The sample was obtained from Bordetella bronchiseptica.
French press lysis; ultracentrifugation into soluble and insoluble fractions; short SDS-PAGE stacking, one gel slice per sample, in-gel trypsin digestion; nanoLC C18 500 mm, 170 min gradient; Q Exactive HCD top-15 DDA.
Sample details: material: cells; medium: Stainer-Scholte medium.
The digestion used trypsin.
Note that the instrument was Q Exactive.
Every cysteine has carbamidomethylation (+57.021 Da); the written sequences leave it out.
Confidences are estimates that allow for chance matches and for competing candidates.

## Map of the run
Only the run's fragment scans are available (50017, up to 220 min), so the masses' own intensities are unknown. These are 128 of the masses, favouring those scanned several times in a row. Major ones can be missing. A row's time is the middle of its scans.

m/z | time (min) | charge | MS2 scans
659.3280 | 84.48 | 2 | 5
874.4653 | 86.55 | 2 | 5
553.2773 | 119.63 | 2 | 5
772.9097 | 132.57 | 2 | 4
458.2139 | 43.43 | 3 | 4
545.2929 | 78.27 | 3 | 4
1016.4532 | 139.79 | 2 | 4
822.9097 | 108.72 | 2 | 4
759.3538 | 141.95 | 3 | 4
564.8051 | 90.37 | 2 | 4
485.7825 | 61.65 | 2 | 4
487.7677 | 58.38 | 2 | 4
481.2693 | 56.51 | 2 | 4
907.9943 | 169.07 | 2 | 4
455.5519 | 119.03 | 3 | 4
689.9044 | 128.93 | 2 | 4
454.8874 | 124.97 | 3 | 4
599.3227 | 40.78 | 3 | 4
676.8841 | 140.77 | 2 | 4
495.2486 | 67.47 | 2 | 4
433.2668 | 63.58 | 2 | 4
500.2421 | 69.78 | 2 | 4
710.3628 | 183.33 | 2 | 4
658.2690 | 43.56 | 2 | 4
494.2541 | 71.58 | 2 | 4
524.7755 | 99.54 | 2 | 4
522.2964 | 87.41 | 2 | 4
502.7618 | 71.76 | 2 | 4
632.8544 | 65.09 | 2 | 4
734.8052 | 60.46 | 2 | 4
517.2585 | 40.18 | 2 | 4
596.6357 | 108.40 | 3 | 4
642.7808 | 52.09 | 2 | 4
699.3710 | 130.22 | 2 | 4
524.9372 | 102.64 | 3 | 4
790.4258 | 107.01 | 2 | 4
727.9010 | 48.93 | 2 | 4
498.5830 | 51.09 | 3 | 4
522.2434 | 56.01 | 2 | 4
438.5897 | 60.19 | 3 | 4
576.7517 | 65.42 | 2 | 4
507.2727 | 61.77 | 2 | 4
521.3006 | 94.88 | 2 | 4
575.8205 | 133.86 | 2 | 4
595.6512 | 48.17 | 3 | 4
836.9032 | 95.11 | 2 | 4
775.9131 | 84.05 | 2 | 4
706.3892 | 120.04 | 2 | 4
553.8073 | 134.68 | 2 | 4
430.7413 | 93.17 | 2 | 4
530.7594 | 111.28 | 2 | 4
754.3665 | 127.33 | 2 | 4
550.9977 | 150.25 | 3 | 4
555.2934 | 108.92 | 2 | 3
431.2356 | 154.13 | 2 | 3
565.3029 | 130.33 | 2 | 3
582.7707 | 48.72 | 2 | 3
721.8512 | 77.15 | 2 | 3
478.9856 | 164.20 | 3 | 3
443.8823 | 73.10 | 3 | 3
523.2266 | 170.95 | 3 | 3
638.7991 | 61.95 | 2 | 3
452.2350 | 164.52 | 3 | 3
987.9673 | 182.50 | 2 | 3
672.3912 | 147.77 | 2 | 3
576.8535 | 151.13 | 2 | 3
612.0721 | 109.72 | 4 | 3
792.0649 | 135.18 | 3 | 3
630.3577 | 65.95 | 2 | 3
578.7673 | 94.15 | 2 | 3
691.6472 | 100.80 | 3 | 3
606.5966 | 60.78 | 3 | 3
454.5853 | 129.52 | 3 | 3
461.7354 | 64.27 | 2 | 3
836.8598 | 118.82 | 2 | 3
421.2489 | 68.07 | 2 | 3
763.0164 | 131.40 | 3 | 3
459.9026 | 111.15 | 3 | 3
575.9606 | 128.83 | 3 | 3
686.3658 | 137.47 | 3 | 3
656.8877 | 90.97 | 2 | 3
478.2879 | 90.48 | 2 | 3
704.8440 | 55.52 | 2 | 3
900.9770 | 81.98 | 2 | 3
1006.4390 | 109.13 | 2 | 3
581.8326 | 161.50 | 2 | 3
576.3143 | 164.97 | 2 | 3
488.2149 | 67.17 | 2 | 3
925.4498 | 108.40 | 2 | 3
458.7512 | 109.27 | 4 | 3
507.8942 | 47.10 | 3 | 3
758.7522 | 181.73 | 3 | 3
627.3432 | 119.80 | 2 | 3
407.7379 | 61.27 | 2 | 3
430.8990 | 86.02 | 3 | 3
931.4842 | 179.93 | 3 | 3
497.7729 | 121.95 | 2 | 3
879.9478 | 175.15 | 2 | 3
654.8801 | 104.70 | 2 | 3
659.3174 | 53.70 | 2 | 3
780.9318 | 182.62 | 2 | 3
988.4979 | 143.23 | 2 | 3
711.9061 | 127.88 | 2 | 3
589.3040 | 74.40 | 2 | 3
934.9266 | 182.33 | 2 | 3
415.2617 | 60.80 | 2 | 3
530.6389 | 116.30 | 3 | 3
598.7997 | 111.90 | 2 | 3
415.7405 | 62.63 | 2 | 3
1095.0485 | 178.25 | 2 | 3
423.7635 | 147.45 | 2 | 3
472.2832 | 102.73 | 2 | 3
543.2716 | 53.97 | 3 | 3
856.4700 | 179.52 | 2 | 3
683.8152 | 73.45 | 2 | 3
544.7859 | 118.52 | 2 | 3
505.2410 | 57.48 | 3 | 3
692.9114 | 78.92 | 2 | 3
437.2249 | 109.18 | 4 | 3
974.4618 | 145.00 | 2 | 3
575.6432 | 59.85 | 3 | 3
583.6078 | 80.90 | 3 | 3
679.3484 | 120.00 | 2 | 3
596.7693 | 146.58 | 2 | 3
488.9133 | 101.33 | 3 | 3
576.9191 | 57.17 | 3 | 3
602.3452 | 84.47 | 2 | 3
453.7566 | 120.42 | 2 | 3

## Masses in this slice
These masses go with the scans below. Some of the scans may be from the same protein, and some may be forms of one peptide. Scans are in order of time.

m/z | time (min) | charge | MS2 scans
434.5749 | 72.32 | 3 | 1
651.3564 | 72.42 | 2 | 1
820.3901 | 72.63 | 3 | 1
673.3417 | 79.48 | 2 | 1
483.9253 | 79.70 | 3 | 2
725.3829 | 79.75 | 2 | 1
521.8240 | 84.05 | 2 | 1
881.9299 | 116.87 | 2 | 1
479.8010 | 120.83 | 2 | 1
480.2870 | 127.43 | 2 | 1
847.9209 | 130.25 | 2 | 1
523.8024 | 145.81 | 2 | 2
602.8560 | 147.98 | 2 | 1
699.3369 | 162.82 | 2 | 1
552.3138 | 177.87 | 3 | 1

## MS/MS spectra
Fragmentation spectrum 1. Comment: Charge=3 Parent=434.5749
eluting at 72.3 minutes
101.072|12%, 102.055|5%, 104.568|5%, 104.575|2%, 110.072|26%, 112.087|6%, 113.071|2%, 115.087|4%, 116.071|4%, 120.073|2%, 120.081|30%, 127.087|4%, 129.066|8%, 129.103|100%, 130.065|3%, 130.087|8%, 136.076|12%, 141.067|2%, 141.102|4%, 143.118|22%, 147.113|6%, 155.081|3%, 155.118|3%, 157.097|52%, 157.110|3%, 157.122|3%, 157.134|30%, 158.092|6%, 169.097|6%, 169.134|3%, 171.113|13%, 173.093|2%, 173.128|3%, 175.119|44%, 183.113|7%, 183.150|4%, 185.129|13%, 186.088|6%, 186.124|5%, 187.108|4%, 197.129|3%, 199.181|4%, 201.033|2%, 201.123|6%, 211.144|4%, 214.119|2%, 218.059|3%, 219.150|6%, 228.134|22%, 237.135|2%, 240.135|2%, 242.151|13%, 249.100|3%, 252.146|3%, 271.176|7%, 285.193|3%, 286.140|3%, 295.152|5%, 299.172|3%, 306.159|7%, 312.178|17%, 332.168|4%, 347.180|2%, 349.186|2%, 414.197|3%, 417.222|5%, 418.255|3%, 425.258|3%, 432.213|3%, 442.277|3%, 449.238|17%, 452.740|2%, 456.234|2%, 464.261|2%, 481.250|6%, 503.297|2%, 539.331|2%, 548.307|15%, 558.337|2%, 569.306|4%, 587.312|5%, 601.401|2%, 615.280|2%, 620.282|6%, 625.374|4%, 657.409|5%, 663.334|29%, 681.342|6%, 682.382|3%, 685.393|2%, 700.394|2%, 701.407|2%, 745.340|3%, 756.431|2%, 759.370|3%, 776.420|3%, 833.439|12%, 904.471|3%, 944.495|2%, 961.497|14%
Identified fragments: 175.119 = y1 +R, 312.178 = y2 +H, 449.238 = y3 +H, 548.307 = y4 +V, 663.334 = y5 +D, 332.168 = y5^2, 776.420 = y6 +I, 833.439 = y7 +G, 417.222 = y7^2, 904.471 = y8 +A, 452.740 = y8^2, 961.497 = y9 +G, 481.250 = y9^2, 157.097 = b2 +GV, 228.134 = b3 +A, 157.110 = y1-H2O, 158.092 = y1-NH3, 295.152 = y2-NH3, 432.213 = y3-NH3, 129.103 = a2, 101.072 = internal GA-CO, 129.066 = internal GA, 143.118 = internal VA-CO, 157.134 = internal AL-CO, 171.113 = internal VA, 185.129 = internal AL, 186.088 = internal GAG, 237.135 = internal VH, 242.151 = internal ALG, 286.140 = internal GID, 299.172 = internal LGAG, 110.072 = imm H, 112.087 = imm R-NH3
Proposed sequence: GVALGAGIDVHHR [high]

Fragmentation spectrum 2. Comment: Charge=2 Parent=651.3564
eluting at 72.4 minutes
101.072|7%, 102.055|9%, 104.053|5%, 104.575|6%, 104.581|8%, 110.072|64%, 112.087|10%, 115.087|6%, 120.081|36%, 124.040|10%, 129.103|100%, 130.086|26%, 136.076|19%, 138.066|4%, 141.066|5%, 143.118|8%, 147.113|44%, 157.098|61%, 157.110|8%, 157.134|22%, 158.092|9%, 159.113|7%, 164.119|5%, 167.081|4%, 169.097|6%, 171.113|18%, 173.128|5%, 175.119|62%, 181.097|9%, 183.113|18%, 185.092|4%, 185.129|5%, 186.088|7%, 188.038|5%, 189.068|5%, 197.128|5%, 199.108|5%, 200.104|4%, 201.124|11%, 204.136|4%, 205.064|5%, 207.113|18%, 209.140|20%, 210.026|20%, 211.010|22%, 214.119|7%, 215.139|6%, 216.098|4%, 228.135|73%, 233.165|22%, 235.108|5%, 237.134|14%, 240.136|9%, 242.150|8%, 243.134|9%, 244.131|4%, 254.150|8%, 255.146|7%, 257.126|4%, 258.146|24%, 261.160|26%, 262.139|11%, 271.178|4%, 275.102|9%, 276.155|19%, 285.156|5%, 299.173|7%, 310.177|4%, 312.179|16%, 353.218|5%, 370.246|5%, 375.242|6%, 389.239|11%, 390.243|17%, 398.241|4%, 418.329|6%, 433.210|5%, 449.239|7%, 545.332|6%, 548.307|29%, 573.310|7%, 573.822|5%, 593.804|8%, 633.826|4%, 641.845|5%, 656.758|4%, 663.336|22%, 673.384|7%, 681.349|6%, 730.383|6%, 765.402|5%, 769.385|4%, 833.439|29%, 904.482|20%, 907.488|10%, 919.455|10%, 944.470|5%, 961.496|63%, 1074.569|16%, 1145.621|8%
Same neutral mass as scan 1, at another charge and at about the same time. Recurring here: scan 1's y1, y2, y3, y4, y5, y7, y8 and y9.
Identified fragments: 175.119 = y1 +R, 312.179 = y2 +H, 449.239 = y3 +H, 548.307 = y4 +V, 663.336 = y5 +D, 833.439 = y7 +GI, 904.482 = y8 +A, 961.496 = y9 +G, 1145.621 = y11 +AL, 573.310 = y11^2, 157.098 = b2 +GV, 228.135 = b3 +A, 398.241 = b5 +LG, 157.110 = y1-H2O, 158.092 = y1-NH3, 944.470 = y9-NH3, 129.103 = a2, 370.246 = a5, 143.118 = internal VA-CO, 157.134 = internal AL-CO, 171.113 = internal VA, 185.129 = internal AL, 186.088 = internal GAG, 209.140 = internal VH-CO, 237.134 = internal VH, 242.150 = internal ALG, 299.173 = internal LGAG, 110.072 = imm H, 112.087 = imm R-NH3
Proposed sequence: GVALGAGIDVHHR [high]

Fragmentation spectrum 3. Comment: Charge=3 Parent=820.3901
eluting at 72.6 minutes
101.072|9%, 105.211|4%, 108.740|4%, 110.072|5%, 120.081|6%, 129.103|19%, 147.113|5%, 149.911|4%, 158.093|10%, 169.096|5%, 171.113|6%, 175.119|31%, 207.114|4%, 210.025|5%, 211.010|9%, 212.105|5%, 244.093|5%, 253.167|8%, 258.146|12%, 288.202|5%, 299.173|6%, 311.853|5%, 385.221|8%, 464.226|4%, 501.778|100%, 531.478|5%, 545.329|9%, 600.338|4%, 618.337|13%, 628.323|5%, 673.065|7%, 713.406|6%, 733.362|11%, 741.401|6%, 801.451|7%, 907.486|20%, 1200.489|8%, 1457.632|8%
Identified fragments: none
Proposed sequence: not identified

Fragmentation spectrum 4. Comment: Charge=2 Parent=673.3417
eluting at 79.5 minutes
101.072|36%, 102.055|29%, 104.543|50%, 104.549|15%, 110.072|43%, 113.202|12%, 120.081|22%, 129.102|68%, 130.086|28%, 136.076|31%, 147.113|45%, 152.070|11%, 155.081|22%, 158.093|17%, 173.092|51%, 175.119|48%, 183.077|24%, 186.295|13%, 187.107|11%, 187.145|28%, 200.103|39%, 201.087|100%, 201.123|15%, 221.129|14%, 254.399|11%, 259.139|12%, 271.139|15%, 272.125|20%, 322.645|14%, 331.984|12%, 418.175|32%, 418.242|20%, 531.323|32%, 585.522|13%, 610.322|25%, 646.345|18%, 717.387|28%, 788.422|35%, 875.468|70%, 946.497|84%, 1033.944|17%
Identified fragments: 175.119 = y1 +R, 418.242 = y4 +AAT, 531.323 = y5 +L, 646.345 = y6 +D, 717.387 = y7 +A, 788.422 = y8 +A, 875.468 = y9 +S, 946.497 = y10 +A, 201.087 = b2 +AE, 272.125 = b3 +A, 158.093 = y1-NH3, 259.139 = y2-NH3, 183.077 = b2-H2O, 173.092 = a2, 200.103 = internal AQ, 271.139 = internal AQA, 101.072 = imm Q, 102.055 = imm E
Proposed sequence: AEAQASAADLAATR [high]

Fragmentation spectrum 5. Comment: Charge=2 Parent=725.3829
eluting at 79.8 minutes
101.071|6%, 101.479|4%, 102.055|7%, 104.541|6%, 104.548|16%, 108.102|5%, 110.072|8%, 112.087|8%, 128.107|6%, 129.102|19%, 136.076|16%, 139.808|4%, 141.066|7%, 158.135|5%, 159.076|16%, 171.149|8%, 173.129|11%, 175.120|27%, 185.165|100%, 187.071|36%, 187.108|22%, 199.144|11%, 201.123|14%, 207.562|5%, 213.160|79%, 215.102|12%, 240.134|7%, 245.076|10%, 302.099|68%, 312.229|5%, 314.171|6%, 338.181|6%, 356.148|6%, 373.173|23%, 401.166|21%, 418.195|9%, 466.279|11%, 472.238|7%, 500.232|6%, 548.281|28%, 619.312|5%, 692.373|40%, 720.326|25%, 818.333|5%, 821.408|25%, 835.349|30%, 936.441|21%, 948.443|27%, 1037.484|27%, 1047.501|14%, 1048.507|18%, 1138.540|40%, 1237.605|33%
Identified fragments: 175.120 = y1 +R, 338.181 = y2 +Y, 466.279 = y3 +K, 692.373 = y5 +PE, 821.408 = y6 +E, 936.441 = y7 +D, 1037.484 = y8 +T, 1138.540 = y9 +T, 1237.605 = y10 +V, 619.312 = y10^2, 213.160 = b2 +IV, 312.229 = b3 +V, 548.281 = b10-NH3^2, 185.165 = a2, 171.149 = internal VV-CO, 173.129 = internal VT-CO, 199.144 = internal VV, 201.123 = internal VT, 245.076 = internal DE, 356.148 = internal EPE, 102.055 = imm E, 112.087 = imm R-NH3, 136.076 = imm Y
Proposed sequence: IVVTTDEPEKYR [high]

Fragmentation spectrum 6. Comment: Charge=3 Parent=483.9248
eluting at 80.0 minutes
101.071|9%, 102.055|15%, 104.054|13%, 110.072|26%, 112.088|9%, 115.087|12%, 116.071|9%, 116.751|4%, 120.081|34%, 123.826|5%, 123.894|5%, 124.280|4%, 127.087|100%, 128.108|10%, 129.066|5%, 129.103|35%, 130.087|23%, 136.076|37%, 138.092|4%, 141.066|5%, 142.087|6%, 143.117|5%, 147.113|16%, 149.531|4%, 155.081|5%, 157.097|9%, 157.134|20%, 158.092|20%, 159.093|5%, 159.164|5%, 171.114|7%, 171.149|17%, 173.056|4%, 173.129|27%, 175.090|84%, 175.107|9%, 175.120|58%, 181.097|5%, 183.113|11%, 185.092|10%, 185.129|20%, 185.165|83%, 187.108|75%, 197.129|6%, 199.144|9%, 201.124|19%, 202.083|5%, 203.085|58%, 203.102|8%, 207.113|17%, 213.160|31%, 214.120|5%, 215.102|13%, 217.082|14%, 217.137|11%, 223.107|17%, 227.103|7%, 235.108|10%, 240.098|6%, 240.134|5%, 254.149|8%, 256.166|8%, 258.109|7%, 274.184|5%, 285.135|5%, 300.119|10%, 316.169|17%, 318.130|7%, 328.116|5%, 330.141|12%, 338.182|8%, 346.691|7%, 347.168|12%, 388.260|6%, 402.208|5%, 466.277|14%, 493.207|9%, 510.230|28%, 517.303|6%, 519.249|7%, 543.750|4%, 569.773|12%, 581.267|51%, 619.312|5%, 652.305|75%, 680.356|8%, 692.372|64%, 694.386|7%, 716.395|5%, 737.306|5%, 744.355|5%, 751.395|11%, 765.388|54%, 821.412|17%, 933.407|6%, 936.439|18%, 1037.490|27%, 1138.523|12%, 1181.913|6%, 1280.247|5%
The same neutral mass as scan 5, at another charge and at about the same time. Recurring here: scan 5's y1, y2, y3, y5, y6, y7, y8 and y10^2.
Identified fragments: 175.120 = y1 +R, 338.182 = y2 +Y, 466.277 = y3 +K, 692.372 = y5 +PE, 346.691 = y5^2, 821.412 = y6 +E, 936.439 = y7 +D, 1037.490 = y8 +T, 519.249 = y8^2, 569.773 = y9^2 +T, 619.312 = y10^2 +V, 213.160 = b2 +IV, 158.092 = y1-NH3, 402.208 = y6-H2O^2, 185.165 = a2, 300.119 = internal TTD-H2O, 318.130 = internal TTD, 102.055 = imm E, 112.088 = imm R-NH3, 136.076 = imm Y
Proposed sequence: IVVTTDEPEKYR [high]
Likely interfering peptide: AMLAAYGDR, 2+, precursor 484.24. Ions: 203.085 = b2, 316.169 = b3, 347.168 = y3, 510.230 = y4, 581.267 = y5, 652.305 = y6, 765.388 = y7

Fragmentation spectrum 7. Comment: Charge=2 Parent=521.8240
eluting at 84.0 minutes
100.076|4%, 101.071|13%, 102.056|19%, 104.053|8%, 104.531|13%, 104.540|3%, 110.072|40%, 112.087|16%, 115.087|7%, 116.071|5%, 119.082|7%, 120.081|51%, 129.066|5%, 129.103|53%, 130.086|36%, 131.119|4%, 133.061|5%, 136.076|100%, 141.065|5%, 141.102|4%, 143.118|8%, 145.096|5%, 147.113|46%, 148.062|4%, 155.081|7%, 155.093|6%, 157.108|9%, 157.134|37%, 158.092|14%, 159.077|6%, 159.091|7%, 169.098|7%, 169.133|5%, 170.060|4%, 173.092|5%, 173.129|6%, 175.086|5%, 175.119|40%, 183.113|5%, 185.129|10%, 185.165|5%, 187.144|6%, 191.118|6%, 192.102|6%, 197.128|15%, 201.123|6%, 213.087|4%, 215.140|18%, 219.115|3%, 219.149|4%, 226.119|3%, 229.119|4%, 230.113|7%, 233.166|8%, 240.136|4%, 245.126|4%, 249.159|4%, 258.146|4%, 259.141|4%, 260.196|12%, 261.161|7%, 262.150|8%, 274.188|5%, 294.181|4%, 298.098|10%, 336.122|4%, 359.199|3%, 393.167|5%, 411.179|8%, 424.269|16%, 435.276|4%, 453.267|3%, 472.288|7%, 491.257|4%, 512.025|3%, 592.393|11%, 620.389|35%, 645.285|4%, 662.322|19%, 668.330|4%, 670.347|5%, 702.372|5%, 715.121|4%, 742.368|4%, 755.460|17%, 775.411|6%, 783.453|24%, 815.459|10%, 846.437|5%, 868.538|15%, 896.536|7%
Identified fragments: 147.113 = y1 +K, 260.196 = y2 +L, 424.269 = b4, 261.161 = b5^2 +P, 620.389 = b6 +V, 783.453 = b7 +Y, 896.536 = b8 +L, 129.103 = y1-H2O, 130.086 = y1-NH3, 592.393 = a6, 755.460 = a7, 868.538 = a8, 112.087 = imm R-NH3, 136.076 = imm Y
Proposed sequence: RPAVPVYLK [fairly high]

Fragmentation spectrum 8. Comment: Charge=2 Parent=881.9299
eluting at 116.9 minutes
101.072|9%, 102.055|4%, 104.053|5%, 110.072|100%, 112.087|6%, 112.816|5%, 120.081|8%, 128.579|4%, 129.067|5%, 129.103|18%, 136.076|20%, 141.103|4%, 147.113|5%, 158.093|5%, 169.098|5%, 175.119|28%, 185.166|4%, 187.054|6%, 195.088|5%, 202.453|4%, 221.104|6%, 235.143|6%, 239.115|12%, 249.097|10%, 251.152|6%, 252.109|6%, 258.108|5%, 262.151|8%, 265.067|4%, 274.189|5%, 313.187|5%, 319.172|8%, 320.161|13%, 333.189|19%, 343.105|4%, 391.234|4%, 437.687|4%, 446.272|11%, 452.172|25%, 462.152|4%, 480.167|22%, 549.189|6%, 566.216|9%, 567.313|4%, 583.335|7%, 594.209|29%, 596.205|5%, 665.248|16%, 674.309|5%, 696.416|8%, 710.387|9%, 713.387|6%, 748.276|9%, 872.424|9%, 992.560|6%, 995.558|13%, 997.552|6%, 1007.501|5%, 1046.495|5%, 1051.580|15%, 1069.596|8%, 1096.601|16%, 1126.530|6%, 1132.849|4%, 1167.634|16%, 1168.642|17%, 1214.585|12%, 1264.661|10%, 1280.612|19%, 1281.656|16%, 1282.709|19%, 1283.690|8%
Identified fragments: none
Proposed sequence: unassigned

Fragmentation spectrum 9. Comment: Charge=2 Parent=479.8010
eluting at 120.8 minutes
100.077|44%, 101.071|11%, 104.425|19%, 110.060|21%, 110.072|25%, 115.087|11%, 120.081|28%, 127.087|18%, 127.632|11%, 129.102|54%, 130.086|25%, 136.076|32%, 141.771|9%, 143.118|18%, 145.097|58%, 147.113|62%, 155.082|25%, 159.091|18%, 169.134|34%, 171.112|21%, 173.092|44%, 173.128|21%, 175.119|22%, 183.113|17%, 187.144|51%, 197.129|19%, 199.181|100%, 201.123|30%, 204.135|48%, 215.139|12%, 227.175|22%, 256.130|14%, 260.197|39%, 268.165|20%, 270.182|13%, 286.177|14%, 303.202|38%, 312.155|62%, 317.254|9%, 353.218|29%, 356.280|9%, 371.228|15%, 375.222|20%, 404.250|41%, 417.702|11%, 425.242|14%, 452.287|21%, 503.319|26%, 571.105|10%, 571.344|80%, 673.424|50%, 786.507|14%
Identified fragments: 147.113 = y1 +K, 204.135 = y2 +G, 303.202 = y3 +V, 404.250 = y4 +T, 503.319 = y5 +V, 673.424 = y7 +GI, 786.507 = y8 +L, 173.092 = b2 +AT, 286.177 = b3 +L, 129.102 = y1-H2O, 130.086 = y1-NH3, 155.082 = b2-H2O, 268.165 = b3-H2O, 145.097 = a2, 270.182 = internal GIV, 371.228 = internal GIVT
Proposed sequence: ATLGIVTVGK [high]

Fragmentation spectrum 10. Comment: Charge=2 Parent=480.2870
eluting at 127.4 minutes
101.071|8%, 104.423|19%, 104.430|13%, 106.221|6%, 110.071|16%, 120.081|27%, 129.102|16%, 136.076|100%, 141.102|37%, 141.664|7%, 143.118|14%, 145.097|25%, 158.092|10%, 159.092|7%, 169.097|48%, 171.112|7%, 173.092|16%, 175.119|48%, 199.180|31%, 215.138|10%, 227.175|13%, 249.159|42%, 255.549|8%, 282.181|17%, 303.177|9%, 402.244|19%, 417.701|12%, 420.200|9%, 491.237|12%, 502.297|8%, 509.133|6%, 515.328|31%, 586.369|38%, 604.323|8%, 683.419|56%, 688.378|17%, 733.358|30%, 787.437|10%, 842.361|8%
Identified fragments: 175.119 = y1 +R, 303.177 = y3 +GA, 402.244 = y4 +V, 515.328 = y5 +L, 586.369 = y6 +A, 683.419 = y7 +P, 158.092 = y1-NH3, 249.159 = a2, 141.102 = internal PA-CO, 169.097 = internal PA, 282.181 = internal LPA, 136.076 = imm Y
Proposed sequence: YLPALVGAR [high]

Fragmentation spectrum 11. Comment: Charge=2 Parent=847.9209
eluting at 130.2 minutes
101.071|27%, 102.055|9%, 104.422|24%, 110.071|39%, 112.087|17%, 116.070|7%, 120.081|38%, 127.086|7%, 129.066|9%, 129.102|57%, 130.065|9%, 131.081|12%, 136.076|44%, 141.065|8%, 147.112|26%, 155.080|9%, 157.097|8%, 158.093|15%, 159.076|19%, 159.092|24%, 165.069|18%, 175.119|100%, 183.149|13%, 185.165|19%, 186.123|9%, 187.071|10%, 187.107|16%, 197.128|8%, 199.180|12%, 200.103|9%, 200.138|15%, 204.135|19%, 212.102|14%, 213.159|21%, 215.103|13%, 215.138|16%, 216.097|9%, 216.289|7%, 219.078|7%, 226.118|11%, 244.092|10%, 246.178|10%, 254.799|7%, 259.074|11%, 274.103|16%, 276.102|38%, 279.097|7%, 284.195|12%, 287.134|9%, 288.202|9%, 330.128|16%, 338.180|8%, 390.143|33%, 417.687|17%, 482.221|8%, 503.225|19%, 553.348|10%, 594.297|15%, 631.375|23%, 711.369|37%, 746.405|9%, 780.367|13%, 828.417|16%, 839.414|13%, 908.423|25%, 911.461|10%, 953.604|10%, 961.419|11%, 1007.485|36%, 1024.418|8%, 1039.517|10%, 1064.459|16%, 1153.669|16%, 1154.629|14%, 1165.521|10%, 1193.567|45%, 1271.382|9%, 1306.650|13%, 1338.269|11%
Identified fragments: 175.119 = y1 +R, 631.375 = y5, 746.405 = y6 +D, 711.369 = y11^2, 159.076 = b2 +SA, 274.103 = b3 +D, 1064.459 = b9, 1165.521 = b10 +T, 158.093 = y1-NH3, 287.134 = y2-NH3, 141.065 = b2-H2O, 131.081 = a2, 839.414 = precursor-NH3^2, 102.055 = imm E, 112.087 = imm R-NH3, 136.076 = imm Y
Proposed sequence: SADYENIRDTIIER [fairly high]
Likely interfering peptide: M[+15.9949]QNIWVQADQQYR, 2+, precursor 848.40. Ions: 276.102 = b2, 338.180 = y2, 390.143 = b3, 503.225 = b4, 594.297 = y4, 908.423 = y7, 1007.485 = y8, 1193.567 = y9, 1306.650 = y10

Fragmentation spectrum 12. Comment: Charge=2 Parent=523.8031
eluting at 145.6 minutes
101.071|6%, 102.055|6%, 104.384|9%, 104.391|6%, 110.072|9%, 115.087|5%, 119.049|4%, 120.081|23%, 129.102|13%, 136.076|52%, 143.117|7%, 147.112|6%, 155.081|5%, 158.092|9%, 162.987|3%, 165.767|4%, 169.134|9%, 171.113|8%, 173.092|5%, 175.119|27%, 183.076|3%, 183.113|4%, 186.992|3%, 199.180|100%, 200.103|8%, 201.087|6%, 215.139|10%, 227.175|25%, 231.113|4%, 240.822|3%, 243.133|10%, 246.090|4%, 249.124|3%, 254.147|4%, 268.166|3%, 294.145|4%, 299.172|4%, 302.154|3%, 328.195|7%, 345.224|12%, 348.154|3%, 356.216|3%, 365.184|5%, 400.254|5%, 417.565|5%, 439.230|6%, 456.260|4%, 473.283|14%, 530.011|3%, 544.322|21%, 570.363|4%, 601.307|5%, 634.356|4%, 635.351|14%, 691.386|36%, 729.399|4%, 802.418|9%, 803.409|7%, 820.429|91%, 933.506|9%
Identified fragments: 175.119 = y1 +R, 345.224 = y3 +GL, 473.283 = y4 +Q, 544.322 = y5 +A, 691.386 = y6 +F, 820.429 = y7 +E, 933.506 = y8 +I, 227.175 = b2 +LI, 356.216 = b3 +E, 158.092 = y1-NH3, 328.195 = y3-NH3, 456.260 = y4-NH3, 802.418 = y7-H2O, 803.409 = y7-NH3, 199.180 = a2, 143.117 = internal GL-CO, 171.113 = internal GL, 200.103 = internal AQ, 215.139 = internal IE-CO, 243.133 = internal IE, 299.172 = internal QGL, 348.154 = internal EFA, 101.071 = imm Q, 102.055 = imm E, 120.081 = imm F
Proposed sequence: LIEFAQGLR [high]

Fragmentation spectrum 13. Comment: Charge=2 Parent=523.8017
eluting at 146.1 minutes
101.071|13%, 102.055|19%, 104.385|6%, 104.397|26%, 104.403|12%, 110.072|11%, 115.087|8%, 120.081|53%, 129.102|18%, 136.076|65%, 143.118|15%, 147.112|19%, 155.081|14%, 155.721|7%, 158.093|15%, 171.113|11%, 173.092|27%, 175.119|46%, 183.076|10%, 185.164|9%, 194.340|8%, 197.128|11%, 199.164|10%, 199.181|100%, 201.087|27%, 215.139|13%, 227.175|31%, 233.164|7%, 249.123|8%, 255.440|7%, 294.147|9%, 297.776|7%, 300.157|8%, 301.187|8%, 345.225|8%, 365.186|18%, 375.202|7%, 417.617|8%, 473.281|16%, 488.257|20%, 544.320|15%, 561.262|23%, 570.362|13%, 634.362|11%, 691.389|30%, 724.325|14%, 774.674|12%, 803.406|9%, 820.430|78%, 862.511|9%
Same precursor as scan 12. The peaks in common include that scan's b2, y1, y3, y4, y5, y6 and y7.
Identified fragments: 175.119 = y1 +R, 345.225 = y3 +GL, 473.281 = y4 +Q, 544.320 = y5 +A, 691.389 = y6 +F, 820.430 = y7 +E, 227.175 = b2 +LI, 158.093 = y1-NH3, 803.406 = y7-NH3, 199.181 = a2, 143.118 = internal GL-CO, 171.113 = internal GL, 101.071 = imm Q, 102.055 = imm E, 120.081 = imm F
Proposed sequence: LIEFAQGLR [high]

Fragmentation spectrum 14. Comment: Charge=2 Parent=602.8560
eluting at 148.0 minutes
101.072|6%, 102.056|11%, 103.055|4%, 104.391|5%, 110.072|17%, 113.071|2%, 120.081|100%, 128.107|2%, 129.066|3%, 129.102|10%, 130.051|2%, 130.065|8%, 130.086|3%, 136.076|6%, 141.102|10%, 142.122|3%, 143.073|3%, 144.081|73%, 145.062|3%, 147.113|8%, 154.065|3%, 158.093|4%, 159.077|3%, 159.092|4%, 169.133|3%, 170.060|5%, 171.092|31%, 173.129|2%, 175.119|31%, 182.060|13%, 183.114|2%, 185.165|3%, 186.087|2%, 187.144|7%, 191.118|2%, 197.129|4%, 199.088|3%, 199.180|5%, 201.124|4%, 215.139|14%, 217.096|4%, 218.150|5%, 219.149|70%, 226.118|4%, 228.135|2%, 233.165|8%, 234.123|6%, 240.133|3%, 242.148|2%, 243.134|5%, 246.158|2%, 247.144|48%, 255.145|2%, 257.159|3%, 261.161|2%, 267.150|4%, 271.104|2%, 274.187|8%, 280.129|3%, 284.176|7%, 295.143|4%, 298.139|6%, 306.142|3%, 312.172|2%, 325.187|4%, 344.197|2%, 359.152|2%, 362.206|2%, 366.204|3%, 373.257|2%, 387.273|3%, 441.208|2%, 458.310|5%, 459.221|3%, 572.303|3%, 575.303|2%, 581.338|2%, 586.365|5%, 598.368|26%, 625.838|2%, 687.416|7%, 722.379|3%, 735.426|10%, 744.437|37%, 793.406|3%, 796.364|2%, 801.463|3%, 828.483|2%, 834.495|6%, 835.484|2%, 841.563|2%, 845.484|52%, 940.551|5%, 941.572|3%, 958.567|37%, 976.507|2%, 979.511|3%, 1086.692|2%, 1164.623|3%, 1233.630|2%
Identified fragments: 175.119 = y1 +R, 274.187 = y2 +V, 387.273 = y3 +L, 458.310 = y4 +A, 586.365 = y5 +Q, 687.416 = y6 +T, 744.437 = y7 +G, 845.484 = y8 +T, 958.567 = y9 +L, 247.144 = b2 +VF, 158.093 = y1-NH3, 257.159 = y2-NH3, 940.551 = y9-H2O, 219.149 = a2, 159.077 = internal TG, 187.144 = internal LT-CO, 197.129 = internal LT-H2O, 215.139 = internal LT, 233.165 = internal FL-CO, 261.161 = internal FL, 344.197 = internal FLT-H2O, 362.206 = internal FLT, 101.072 = imm Q, 120.081 = imm F
Proposed sequence: VFLTGTQALVR [high]

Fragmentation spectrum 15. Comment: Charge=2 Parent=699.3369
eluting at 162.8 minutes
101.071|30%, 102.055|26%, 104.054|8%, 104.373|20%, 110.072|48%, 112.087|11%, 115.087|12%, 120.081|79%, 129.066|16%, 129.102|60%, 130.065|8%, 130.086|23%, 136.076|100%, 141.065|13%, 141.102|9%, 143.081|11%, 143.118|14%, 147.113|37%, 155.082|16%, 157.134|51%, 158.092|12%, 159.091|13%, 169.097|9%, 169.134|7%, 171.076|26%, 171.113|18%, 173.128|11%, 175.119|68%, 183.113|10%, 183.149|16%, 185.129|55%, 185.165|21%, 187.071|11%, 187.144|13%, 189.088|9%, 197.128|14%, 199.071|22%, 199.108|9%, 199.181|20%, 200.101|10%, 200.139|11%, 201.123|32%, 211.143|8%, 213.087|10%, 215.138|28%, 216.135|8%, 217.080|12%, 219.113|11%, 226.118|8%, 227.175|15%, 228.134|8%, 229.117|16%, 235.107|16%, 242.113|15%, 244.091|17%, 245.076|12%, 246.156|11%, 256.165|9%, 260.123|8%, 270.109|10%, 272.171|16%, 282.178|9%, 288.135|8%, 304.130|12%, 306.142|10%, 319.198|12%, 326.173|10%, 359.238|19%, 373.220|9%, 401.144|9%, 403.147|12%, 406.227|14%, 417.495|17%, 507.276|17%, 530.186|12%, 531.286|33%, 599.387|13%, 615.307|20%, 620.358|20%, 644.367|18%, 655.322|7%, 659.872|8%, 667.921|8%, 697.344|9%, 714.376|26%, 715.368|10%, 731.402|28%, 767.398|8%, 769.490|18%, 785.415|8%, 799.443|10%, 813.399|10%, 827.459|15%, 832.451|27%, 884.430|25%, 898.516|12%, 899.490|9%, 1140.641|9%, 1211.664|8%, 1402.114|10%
Identified fragments: 175.119 = y1 +R, 246.156 = y2 +A, 359.238 = y3 +I, 531.286 = y5 +GD, 644.367 = y6 +I, 731.402 = y7 +S, 832.451 = y8 +T, 714.376 = y7-NH3, 101.071 = a1, 158.092 = a2, 102.055 = imm E, 112.087 = imm R-NH3, 136.076 = imm Y
Proposed sequence: QGYSETSIGDIAR at M+1 [medium]; Q[+0.9840]GYSETSIGDIAR [very low]

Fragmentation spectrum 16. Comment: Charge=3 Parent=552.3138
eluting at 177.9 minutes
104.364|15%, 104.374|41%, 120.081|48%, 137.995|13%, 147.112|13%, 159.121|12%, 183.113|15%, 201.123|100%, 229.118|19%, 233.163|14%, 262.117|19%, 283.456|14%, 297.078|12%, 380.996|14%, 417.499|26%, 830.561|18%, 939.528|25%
Identified fragments: 147.112 = y1 +K, 939.528 = y9, 229.118 = b2 +DL, 201.123 = a2, 262.117 = internal FN, 120.081 = imm F
Proposed sequence: DLLFNLPQRPSVAGK [low]

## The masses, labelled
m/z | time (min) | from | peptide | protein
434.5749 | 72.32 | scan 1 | GVALGAGIDVHHR | Pyruvate ferredoxin/flavodoxin oxidoreductase (A0A0H3LQS4)
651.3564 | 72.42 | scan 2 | GVALGAGIDVHHR | Pyruvate ferredoxin/flavodoxin oxidoreductase (A0A0H3LQS4)
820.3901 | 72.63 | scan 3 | unknown | -
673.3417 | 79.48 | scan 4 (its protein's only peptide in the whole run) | AEAQASAADLAATR | Efflux transporter, outer membrane factor lipoprotein, NodT family (A0ABR4RL29) (rests on one peptide)
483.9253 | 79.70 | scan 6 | IVVTTDEPEKYR | Pyruvate ferredoxin/flavodoxin oxidoreductase (A0A0H3LQS4)
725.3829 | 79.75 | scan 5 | IVVTTDEPEKYR | Pyruvate ferredoxin/flavodoxin oxidoreductase (A0A0H3LQS4)
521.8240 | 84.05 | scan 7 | RPAVPVYLK | Probable GntR-family transcriptional regulator (A0A0H3LQR7)
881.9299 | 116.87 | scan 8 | unknown | -
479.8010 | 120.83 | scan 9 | ATLGIVTVGK | Pyruvate ferredoxin/flavodoxin oxidoreductase (A0A0H3LQS4)
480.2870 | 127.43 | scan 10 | YLPALVGAR | Probable GntR-family transcriptional regulator (A0A0H3LQR7)
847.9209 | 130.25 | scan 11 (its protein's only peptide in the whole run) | SADYENIRDTIIER | Transcriptional regulator, TetR family (A0ABR4RCE3) (rests on one peptide)
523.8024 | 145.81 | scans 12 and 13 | LIEFAQGLR | Pyruvate ferredoxin/flavodoxin oxidoreductase (A0A0H3LQS4)
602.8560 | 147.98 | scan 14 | VFLTGTQALVR | Pyruvate ferredoxin/flavodoxin oxidoreductase (A0A0H3LQS4)
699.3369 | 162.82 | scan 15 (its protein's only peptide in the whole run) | QGYSETSIGDIAR at M+1 (uncertain) | Transcriptional regulator, TetR family (A0ABR4RCE3) (rests on one peptide)
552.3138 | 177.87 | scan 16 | DLLFNLPQRPSVAGK (uncertain) | Pyruvate ferredoxin/flavodoxin oxidoreductase (A0A0H3LQS4), if the peptide is right

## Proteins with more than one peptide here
- Scans 1, 2, 5, 6, 9, 12, 13 and 14: 5 peptides of Pyruvate ferredoxin/flavodoxin oxidoreductase (BB4375, A0A0H3LQS4). These scans cover residues 28-38, 284-293, 332-340 and 560-584 of its 1168 residues. Scan 16 may belong here too.
- Scans 7 and 10: 2 peptides of Probable GntR-family transcriptional regulator (BB4336, A0A0H3LQR7). These scans cover residues 10-18 and 152-160 of its 264 residues.
- Scans 11 and 15: 2 peptides of Transcriptional regulator, TetR family (L490_2983, A0ABR4RCE3). These scans cover residues 6-19 and 27-39 of its 200 residues.